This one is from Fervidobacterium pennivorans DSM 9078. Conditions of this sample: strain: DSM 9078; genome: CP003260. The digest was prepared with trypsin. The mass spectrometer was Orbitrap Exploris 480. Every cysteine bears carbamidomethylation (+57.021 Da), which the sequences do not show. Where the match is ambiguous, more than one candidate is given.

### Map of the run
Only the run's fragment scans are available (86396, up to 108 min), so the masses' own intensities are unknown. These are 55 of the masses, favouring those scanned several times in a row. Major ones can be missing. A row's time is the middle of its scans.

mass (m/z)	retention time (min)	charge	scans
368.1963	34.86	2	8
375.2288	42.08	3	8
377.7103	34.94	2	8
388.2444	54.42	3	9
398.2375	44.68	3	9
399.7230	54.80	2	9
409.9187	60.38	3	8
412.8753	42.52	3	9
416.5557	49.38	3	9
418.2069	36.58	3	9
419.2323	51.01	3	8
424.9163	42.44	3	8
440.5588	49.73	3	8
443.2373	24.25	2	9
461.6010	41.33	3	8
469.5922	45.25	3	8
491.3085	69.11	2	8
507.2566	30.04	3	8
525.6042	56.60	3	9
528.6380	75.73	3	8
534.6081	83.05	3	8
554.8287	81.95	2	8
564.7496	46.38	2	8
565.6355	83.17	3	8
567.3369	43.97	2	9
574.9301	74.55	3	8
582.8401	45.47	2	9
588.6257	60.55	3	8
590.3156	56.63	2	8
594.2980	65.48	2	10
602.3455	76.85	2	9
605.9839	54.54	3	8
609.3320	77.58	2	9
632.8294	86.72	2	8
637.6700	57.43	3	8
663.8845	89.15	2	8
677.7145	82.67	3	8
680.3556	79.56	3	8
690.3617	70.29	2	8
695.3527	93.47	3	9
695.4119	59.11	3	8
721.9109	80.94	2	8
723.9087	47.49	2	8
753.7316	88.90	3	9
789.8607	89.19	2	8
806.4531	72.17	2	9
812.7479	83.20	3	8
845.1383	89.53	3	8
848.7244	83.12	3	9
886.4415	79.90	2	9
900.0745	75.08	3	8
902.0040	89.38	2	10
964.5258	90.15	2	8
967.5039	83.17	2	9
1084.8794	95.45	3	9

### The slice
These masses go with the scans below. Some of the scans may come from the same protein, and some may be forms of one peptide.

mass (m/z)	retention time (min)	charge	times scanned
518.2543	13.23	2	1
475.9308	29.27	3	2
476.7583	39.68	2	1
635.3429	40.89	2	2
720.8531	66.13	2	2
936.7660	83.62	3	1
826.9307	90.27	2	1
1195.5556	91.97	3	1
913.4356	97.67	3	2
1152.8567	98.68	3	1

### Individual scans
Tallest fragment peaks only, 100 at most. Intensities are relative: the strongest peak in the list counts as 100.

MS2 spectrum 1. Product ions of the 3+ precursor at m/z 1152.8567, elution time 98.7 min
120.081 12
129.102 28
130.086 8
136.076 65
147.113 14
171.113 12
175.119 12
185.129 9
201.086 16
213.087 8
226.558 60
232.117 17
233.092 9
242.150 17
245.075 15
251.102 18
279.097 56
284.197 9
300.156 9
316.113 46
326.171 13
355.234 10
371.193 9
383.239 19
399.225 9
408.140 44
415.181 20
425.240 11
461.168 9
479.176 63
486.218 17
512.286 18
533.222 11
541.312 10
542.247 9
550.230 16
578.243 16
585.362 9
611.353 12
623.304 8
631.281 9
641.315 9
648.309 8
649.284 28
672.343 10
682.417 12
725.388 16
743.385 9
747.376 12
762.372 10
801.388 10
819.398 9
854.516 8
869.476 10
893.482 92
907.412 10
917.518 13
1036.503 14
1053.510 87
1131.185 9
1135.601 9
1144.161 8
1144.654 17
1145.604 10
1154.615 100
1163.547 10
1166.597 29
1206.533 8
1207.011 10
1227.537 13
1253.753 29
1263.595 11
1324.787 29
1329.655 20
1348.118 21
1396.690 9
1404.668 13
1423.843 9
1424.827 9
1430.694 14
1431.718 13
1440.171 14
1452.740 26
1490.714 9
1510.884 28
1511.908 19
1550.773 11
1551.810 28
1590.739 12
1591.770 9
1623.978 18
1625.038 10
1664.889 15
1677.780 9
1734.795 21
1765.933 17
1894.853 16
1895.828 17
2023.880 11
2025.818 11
Peaks accounted for: 893.482 y8 | 1053.510 y9 | 136.076 imm. Y | 479.176 b4 | 279.097 b2 | 316.113 int DEA | 408.140 b3 | 1166.597 y10 | 129.102 y1-H2O | 649.284 b6 | 1734.795 y15 | 1348.118 y23++ | 415.181 int DEAV | 1329.655 y11 | 383.239 y3 | 251.102 a2 | 512.286 y4 | 242.150 int AVA | 201.086 int EA | 1894.853 y16 | 725.388 y6 | 578.243 b5 | 245.075 int DE | 1036.503 y9-NH3 | 1430.694 y12 | 147.113 y1 | 1440.171 y25++ | 1404.668 y24++ | 1590.739 y13 | 611.353 y5 | 171.113 int AV | 2023.880 y17 | 801.388 b8-H2O | 762.372 b7 | 355.234 int AVAI | 284.197 int VAI | 399.225 int GLLD | 461.168 b4-H2O | 371.193 int EAVA | 631.281 b6-H2O | 1677.780 y14 | 185.129 int AI | 819.398 b8 | 300.156 int EAV | 648.309 int PANVEH | 130.086 y1-NH3
Possible peptides: {"YDEAVAIGLLDCIECGSCTYICPANVEHVK": "almost certain, 99%"}
Protein: Ion-translocating oxidoreductase complex subunit C (rnfC, H9U9Z4)

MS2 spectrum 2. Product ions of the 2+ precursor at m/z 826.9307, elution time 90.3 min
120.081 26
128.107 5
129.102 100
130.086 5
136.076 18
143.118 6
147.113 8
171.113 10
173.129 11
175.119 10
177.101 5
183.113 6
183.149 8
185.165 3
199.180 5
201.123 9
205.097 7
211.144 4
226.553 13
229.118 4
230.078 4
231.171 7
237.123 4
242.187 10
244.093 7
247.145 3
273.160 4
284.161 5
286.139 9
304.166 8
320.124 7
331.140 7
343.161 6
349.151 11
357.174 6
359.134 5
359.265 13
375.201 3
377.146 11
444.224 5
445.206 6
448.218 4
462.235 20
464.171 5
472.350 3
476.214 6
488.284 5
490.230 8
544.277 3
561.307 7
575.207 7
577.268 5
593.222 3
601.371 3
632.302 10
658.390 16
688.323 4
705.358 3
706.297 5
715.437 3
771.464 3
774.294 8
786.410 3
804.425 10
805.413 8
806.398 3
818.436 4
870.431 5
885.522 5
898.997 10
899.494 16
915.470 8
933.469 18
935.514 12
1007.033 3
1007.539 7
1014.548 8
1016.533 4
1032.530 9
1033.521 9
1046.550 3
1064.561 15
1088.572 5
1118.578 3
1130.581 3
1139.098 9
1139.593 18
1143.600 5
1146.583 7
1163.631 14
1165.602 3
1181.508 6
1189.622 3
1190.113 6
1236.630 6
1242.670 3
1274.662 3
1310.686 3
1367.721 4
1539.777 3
Peaks accounted for: 120.081 imm. F | 462.235 a5 | 136.076 imm. Y | 1064.561 y9 | 1163.631 y10 | 359.265 y3 | 935.514 y8 | 377.146 int GDGF | 171.113 b2 | 286.139 b3 | 490.230 b5 | 304.166 int GFV | 231.171 y2 | 320.124 int DGF | 357.174 int NEL | 143.118 a2 | 1181.508 b11 | 343.161 b4 | 230.078 int GDG | 1367.721 y12 | 1539.777 y14 | 1310.686 y11 | 715.437 y6 | 472.350 y4 | 1046.550 y9-H2O
Possible peptides: {"LGDGFVEGYNELKVL": "almost certain, 99%"}
Protein: Ion-translocating oxidoreductase complex subunit C (rnfC, H9U9Z4)

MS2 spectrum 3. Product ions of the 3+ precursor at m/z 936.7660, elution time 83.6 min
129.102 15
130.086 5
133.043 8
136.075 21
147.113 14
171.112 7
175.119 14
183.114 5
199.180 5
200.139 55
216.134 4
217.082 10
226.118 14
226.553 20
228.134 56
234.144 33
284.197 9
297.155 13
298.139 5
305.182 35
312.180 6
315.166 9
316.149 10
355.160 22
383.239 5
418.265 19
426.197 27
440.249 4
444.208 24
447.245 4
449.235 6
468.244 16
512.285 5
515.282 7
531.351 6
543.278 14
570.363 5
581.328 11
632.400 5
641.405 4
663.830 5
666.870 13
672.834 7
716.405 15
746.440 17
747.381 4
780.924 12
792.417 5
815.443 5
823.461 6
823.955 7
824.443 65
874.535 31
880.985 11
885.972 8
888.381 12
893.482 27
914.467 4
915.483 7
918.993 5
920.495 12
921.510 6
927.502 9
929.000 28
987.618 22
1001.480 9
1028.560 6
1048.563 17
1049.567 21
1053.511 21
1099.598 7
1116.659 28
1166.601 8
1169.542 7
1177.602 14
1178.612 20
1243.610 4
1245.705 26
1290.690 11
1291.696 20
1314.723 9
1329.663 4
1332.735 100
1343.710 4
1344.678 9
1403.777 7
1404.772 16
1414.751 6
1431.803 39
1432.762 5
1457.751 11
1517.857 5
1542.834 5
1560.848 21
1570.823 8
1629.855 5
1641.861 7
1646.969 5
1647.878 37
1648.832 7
Against scan 1, this peptide measures about 648.27 Da lighter. Recurring here: scan 1's y1, y3, y4, y8, y9, y10 and y11.
Peaks accounted for: 893.482 y8 | 1053.511 y9 | 136.075 imm. Y | 129.102 y1-H2O | 147.113 y1 | 284.197 b3 | 1166.601 y10 | 133.043 imm. C(cam) | 171.112 b2 | 383.239 y3 | 130.086 y1-NH3 | 512.285 y4 | 914.467 b8 | 447.245 y8++ | 1329.663 y11
Possible peptides: {"IGLLDCIECGSCTYICPANVEHVK": "highly likely, 90%"}
Protein: Ion-translocating oxidoreductase complex subunit C (rnfC, H9U9Z4)

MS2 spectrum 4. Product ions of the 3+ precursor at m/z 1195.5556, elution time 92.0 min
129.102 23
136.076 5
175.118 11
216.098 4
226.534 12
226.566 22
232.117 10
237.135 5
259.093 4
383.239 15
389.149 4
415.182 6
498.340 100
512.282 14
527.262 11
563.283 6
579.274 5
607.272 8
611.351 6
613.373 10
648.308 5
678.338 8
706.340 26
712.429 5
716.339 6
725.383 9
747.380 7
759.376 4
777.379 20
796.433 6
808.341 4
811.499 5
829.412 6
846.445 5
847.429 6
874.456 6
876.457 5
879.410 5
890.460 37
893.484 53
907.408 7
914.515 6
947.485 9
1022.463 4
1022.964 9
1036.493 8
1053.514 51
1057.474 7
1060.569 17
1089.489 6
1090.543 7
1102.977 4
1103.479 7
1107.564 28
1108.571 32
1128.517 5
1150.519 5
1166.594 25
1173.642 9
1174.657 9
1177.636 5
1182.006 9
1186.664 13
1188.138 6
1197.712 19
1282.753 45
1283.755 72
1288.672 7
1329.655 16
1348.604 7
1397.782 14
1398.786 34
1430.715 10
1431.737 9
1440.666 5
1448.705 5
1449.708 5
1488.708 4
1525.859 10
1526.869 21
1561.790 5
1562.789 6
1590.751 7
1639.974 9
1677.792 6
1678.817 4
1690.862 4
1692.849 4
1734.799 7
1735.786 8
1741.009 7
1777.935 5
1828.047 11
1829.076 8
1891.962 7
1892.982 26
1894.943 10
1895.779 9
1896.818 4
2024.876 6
Compared with scan 1, the neutral mass is about 128.10 Da heavier. Shared peaks include that scan's y8, y9, y10, y11, y12, y13, y14 and y15. Moved by the same mass: that scan's b4 to 607.272 (b5 here), b5 to 706.340 (b6 here), b6 to 777.379 (b7 here), b7 to 890.460 (b8 here), b8 to 947.485 (b9 here).
Peaks accounted for: 893.484 y8 | 1053.514 y9 | 890.460 b8 | 706.340 b6 | 1166.594 y10 | 129.102 y1-H2O | 777.379 b7 | 1060.569 b10 | 1329.655 y11 | 383.239 y3 | 512.282 y4 | 527.262 y9++ | 1430.715 y12 | 725.383 y6 | 947.485 b9 | 1173.642 b11 | 1036.493 y9-NH3 | 607.272 b5 | 1590.751 y13 | 1734.799 y15 | 1288.672 b12 | 611.351 y5 | 1562.789 b14 M+1 | 415.182 int DEAV | 1677.792 y14 | 716.339 b13-NH3++ | 796.433 y7 | 1561.790 b14 | 1449.708 b13 M+1 | 136.076 imm. Y | 1448.705 b13 | 648.308 int PANVEH | 579.274 a5 | 876.457 y8-NH3 | 1128.517 b20++ | 389.149 int LDC | 759.376 b7-H2O | 1690.862 b15
Possible peptides: {"KYDEAVAIGLLDCIECGSCTYICPANVEHVK": "almost certain, 99%"}
Protein: Ion-translocating oxidoreductase complex subunit C (rnfC, H9U9Z4)

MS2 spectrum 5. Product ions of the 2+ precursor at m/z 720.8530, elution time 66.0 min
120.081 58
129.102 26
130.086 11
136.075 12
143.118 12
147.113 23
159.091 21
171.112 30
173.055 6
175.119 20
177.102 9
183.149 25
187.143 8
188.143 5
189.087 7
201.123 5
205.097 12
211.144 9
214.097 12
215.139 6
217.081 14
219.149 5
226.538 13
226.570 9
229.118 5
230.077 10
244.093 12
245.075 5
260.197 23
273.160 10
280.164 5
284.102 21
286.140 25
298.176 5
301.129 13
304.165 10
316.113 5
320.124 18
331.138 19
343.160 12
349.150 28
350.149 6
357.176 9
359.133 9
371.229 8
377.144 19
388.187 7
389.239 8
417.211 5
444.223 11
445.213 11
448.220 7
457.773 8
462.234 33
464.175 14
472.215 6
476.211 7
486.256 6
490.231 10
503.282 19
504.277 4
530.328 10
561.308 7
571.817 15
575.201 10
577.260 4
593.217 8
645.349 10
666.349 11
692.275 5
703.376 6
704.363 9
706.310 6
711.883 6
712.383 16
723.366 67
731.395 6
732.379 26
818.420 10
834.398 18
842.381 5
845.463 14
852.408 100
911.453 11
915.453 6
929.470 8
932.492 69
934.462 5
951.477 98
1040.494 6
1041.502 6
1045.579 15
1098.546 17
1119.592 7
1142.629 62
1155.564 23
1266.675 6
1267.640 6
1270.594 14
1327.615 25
Against scan 2, the neutral mass is about 212.16 Da lighter. The peaks in common include scan 2's b2, b3, b4 and b5. Moved by the same mass: scan 2's y3 to 147.113 (y1 here), y4 to 260.197 (y2 here), y6 to 503.282 (y4 here), y8 to 723.366 (y6 here), y9 to 852.408 (y7 here).
Peaks accounted for: 852.408 y7 | 951.477 y8 | 723.366 y6 | 120.081 imm. F | 462.234 a5 | 171.112 b2 | 129.102 y1-H2O | 1327.615 y12 | 286.140 b3 | 260.197 y2 | 147.113 y1 | 1155.564 y10 | 503.282 y4 | 377.144 int GDGF | 320.124 int DGF | 834.398 y7-H2O | 1098.546 y9 | 1270.594 y11 | 464.175 int EGYN | 343.160 b4 | 136.075 imm. Y | 143.118 a2 | 205.097 int GF | 244.093 int NE | 666.349 y5 | 130.086 y1-NH3 | 230.077 int GDG | 490.231 b5 | 304.165 int GFV | 177.102 int GF-CO | 357.176 int NEL | 389.239 y3 | 371.229 y3-H2O | 486.256 y4-NH3 | 173.055 int GD | 472.215 b5-H2O | 201.123 int VE-CO | 229.118 int VE
Possible peptides: {"LGDGFVEGYNELK": "almost certain, 99%"}
Protein: Ion-translocating oxidoreductase complex subunit C (rnfC, H9U9Z4)

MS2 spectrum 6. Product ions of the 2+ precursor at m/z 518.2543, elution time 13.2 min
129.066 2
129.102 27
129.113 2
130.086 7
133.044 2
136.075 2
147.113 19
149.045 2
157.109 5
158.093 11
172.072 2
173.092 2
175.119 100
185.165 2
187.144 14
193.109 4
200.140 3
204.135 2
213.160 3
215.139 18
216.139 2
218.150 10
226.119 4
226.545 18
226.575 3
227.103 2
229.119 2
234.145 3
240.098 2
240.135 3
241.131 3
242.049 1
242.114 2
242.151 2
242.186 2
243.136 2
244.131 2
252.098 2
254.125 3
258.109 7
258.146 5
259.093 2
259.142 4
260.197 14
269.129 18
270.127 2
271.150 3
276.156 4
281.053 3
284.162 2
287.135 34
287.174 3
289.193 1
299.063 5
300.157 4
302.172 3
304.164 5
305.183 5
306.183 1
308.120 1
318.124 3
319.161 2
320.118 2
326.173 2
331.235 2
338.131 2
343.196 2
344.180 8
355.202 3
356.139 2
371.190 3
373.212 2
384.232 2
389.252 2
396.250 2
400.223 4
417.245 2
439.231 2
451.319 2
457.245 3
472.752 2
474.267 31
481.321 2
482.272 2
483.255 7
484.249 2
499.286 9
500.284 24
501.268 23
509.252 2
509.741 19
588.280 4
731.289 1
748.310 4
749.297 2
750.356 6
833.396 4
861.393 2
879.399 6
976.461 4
Peaks accounted for: 175.119 y1 | 509.741 precursor-NH3++ | 269.129 b2-NH3 | 158.093 y1-NH3 | 879.399 y7 | 750.356 y6 | 157.109 y1-H2O | 748.310 b6 | 588.280 b5 | 833.396 a7 | 861.393 b7 | 129.113 a1 | 133.044 imm. C(cam) | 509.252 precursor-H2O++ | 731.289 b6-NH3
Possible peptides: {"RESTNCIR": "more likely than not, 75%"}
Protein: Ion-translocating oxidoreductase complex subunit C (rnfC, H9U9Z4), if the peptide is right

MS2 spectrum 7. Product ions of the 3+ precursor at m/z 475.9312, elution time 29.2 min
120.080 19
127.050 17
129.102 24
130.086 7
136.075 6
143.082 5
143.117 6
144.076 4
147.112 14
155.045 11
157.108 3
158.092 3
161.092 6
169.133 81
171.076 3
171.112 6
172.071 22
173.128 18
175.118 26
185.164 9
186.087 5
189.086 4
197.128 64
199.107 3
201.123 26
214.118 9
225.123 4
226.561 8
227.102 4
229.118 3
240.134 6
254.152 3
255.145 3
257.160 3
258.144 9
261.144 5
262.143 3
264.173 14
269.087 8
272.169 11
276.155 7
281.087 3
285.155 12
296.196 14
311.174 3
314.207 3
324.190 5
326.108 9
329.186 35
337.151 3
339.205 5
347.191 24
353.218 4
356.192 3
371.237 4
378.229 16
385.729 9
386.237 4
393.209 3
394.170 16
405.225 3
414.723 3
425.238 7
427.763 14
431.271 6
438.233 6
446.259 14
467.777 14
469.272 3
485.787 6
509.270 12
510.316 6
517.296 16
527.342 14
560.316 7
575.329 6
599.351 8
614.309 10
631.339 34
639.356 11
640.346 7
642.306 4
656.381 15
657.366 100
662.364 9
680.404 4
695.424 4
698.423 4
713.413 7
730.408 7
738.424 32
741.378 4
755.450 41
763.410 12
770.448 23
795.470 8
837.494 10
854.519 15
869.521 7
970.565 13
Peaks accounted for: 657.366 y5 | 329.186 y5++ | 175.118 y1 | 770.448 y6 | 172.071 b2 | 296.196 int ITV-H2O | 970.565 y8 | 285.155 int NGI | 639.356 y5-H2O | 155.045 b2-NH3 | 385.729 y6++ | 326.108 b4-NH3 | 269.087 b3-NH3 | 869.521 y7 | 560.316 y4 | 431.271 y3 | 485.787 y8++ | 144.076 a2 | 158.092 y1-NH3 | 157.108 y1-H2O | 314.207 int ITV
Possible peptides: {"GNNGITVIPEQKR": "almost certain, 99%"}
Protein: Ion-translocating oxidoreductase complex subunit C (rnfC, H9U9Z4)
Likely co-fragmented peptide: STTSGLVMR, 2+, precursor 476.25. Ions: 189.086 b2 | 405.225 y3 | 575.329 y5 | 662.364 y6 | 763.410 y7

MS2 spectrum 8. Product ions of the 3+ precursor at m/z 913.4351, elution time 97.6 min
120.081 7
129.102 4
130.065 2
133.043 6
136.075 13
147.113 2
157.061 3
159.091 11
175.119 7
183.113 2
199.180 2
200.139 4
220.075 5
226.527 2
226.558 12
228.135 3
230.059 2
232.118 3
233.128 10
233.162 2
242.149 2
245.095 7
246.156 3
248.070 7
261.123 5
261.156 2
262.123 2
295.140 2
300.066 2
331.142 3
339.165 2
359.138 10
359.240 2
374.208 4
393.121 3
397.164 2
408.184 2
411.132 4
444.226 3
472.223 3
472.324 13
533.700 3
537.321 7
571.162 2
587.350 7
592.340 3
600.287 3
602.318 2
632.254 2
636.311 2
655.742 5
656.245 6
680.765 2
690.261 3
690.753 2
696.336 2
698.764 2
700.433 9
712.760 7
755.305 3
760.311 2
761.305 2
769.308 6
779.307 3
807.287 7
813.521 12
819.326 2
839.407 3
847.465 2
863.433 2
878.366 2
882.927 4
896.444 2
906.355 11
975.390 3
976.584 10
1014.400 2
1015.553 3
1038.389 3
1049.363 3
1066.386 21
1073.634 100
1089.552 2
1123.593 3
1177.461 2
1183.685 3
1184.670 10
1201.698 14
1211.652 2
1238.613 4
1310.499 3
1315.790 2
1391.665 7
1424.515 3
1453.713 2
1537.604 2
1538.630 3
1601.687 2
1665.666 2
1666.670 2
Peaks accounted for: 1073.634 y9 | 1066.386 b8 | 1201.698 y10 | 136.075 imm. Y | 472.324 y4 | 813.521 y7 | 906.355 b7 | 976.584 y8 | 233.128 int PY-CO | 1184.670 y10-NH3 | 359.138 int PM(+15.99)N | 700.433 y6 | 587.350 y5 | 175.119 y1 | 245.095 int PM(+15.99) | 807.287 b6 | 712.760 b11++ | 537.321 y9++ | 248.070 b2 | 133.043 a1 | 656.245 b10++ M+1 | 769.308 b12++ | 261.123 int PY | 655.742 b10++ | 220.075 a2 | 200.139 int NL-CO | 374.208 int PYL | 411.132 b3 | 472.223 int PM(+15.99)NL | 393.121 b3-H2O | 533.700 b8++ | 1038.389 a8 | 592.340 y10-H2O++ | 1424.515 b11 | 246.156 y2 | 228.135 int NL | 1183.685 y10-H2O | 878.366 a7 | 571.162 b4 | 602.318 int PYLLD | 1537.604 b12 | 359.240 y3 | 1666.670 b13 M+1 | 230.059 b2-H2O | 397.164 int CVH | 760.311 b12-H2O++ | 1665.666 b13 | 242.149 int LQ
Possible peptides: {"CSYCVHVCPM(+15.99)NLQPYLLDLLAR": "almost certain, 99%"}
Protein: Ion-translocating oxidoreductase complex subunit C (rnfC, H9U9Z4)

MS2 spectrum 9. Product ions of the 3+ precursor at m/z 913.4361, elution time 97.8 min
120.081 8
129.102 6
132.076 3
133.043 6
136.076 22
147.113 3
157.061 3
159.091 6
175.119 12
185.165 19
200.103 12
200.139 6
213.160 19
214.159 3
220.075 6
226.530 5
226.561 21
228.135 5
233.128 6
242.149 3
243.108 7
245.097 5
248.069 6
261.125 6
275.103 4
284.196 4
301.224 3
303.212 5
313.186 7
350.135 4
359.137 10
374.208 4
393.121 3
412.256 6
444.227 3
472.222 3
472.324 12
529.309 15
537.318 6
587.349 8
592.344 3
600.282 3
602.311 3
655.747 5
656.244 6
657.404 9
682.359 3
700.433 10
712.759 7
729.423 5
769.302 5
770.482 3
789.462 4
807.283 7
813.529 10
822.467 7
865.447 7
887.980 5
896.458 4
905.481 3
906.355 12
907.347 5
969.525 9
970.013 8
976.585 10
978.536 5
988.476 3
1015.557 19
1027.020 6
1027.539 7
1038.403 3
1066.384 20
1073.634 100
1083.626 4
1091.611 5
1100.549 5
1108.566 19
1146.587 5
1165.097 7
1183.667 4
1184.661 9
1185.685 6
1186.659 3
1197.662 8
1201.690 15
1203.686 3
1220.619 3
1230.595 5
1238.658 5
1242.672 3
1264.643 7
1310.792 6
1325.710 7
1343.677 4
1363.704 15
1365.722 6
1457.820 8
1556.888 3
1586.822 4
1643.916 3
Same precursor as scan 8 and at about the same time. Recurring here: scan 8's y4, y5, y6, y7, y8, y9, y9++ and y10.
Peaks accounted for: 1073.634 y9 | 136.076 imm. Y | 1066.384 b8 | 1201.690 y10 | 175.119 y1 | 906.355 b7 | 472.324 y4 | 700.433 y6 | 976.585 y8 | 813.529 y7 | 359.137 int PM(+15.99)N | 1184.661 y10-NH3 | 587.349 y5 | 712.759 b11++ | 807.283 b6 | 248.069 b2 | 133.043 a1 | 537.318 y9++ | 220.075 a2 | 656.244 b10++ M+1 | 769.302 b12++ | 655.747 b10++ | 374.208 int PYL | 1183.667 y10-H2O | 600.282 int PM(+15.99)NLQ | 472.222 int PM(+15.99)NL | 393.121 b3-H2O | 592.344 y10-H2O++
Possible peptides: {"CSYCVHVCPM(+15.99)NLQPYLLDLLAR": "almost certain, 99%"}
Protein: Ion-translocating oxidoreductase complex subunit C (rnfC, H9U9Z4)
Likely co-fragmented peptide: VLAQIYDYMSVFLNNQAIKPEKR, 3+, precursor 914.15. Ions: 213.160 b2 | 284.196 b3 | 303.212 y2 | 412.256 b4 | 529.309 y4 | 657.404 y5 | 770.482 y6 | 1083.626 y9 | 1197.662 y10 | 1457.820 y12 | 1556.888 y13 | 1643.916 y14

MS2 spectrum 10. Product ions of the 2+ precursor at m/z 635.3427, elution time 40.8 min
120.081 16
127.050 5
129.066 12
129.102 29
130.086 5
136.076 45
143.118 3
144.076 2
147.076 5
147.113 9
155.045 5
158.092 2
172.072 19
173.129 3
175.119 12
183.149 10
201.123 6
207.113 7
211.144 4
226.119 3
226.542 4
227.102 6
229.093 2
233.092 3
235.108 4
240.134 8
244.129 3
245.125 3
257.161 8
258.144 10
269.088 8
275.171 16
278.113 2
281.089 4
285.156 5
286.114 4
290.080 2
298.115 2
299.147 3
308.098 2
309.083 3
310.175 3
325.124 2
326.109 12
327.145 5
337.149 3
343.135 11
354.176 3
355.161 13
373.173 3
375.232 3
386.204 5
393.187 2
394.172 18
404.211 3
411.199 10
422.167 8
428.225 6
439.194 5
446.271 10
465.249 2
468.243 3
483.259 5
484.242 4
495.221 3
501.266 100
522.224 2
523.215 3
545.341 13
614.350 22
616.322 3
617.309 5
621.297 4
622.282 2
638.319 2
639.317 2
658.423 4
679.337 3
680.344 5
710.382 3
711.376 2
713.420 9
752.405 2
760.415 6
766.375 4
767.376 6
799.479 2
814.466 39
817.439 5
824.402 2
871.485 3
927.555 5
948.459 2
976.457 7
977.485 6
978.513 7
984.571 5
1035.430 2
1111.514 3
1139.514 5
Relative to scan 7, the neutral mass is about 156.10 Da lighter. The peaks in common include scan 7's b2. Shifted by that mass: that scan's y3 to 275.171 (y2 here), y4 to 404.211 (y3 here), y5 to 501.266 (y4 here), y6 to 614.350 (y5 here), y7 to 713.420 (y6 here).
Peaks accounted for: 501.266 y4 | 814.466 y7 | 129.102 y1-H2O | 614.350 y5 | 172.072 b2 | 275.171 y2 | 355.161 int PEQ | 326.109 b4-NH3 | 343.135 b4 | 258.144 y2-NH3 | 183.149 int IP-CO | 147.113 y1 | 713.420 y6 | 257.161 y2-H2O | 269.088 b3-NH3 | 201.123 int TV | 227.102 int PE | 984.571 y9 | 386.204 y3-H2O | 130.086 y1-NH3 | 285.156 int NGI | 927.555 y8 | 483.259 y4-H2O | 439.194 b5-NH3 | 155.045 b2-NH3 | 286.114 b3 | 484.242 y4-NH3 | 211.144 int IP | 404.211 y3 | 337.149 int PEQ-H2O | 173.129 int TV-CO | 468.243 int IPEQ | 229.093 int NN | 325.124 b4-H2O | 638.319 b7-H2O | 144.076 a2
Possible peptides: {"GNNGITVIPEQK": "almost certain, 99%"}
Protein: Ion-translocating oxidoreductase complex subunit C (rnfC, H9U9Z4)

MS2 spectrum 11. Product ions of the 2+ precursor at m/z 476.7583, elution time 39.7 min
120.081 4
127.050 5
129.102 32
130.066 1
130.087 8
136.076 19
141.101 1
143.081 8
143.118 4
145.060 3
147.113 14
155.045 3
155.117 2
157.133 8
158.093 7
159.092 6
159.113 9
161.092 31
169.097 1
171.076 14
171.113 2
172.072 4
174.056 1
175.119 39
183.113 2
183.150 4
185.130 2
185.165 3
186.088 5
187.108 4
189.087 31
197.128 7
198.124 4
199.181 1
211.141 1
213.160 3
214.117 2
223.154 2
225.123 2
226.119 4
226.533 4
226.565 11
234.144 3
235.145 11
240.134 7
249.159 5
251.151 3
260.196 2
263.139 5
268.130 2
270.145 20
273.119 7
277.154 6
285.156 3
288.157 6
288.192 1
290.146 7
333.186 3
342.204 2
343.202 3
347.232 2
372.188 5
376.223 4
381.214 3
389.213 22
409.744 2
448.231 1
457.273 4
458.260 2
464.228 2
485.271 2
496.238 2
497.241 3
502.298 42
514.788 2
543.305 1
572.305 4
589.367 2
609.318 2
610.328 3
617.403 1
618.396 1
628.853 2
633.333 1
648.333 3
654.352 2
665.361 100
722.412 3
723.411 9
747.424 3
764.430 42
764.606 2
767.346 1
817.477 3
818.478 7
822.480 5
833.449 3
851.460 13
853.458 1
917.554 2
Peaks accounted for: 129.102 y1-H2O | 147.113 y1 | 130.087 y1-NH3 | 197.128 b2 | 572.305 b5 | 457.273 b4 | 120.081 imm. F | 381.214 y3 | 234.144 y2 | 609.318 y5 | 496.238 y4 | 853.458 y7
Possible peptides: {"VPFLDFSK": "highly likely, 90%"}
Protein: DegT/DnrJ/EryC1/StrS family aminotransferase (ENT72_01890, A0A7C4VV60)

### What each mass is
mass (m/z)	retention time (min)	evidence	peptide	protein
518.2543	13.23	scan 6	RESTNCIR (uncertain)	rnfC, if the peptide is right
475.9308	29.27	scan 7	GNNGITVIPEQKR	rnfC
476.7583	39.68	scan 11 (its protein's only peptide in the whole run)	VPFLDFSK	DegT/DnrJ/EryC1/StrS family aminotransferase (A0A7C4VV60) (rests on one peptide)
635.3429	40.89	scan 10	GNNGITVIPEQK	rnfC
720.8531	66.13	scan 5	LGDGFVEGYNELK	rnfC
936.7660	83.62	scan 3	IGLLDCIECGSCTYICPANVEHVK	rnfC
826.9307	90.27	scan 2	LGDGFVEGYNELKVL	rnfC
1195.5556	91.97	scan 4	KYDEAVAIGLLDCIECGSCTYICPANVEHVK	rnfC
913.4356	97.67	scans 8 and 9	CSYCVHVCPM(+15.99)NLQPYLLDLLAR	rnfC
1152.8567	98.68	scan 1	YDEAVAIGLLDCIECGSCTYICPANVEHVK	rnfC

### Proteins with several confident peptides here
- Scans 1, 2, 3, 4, 5, 7, 8, 9 and 10: 8 peptides of Ion-translocating oxidoreductase complex subunit C (rnfC, H9U9Z4). These scans cover residues 310-324, 344-356, 364-385 and 388-418 of its 435 residues. Scan 6 may belong here too.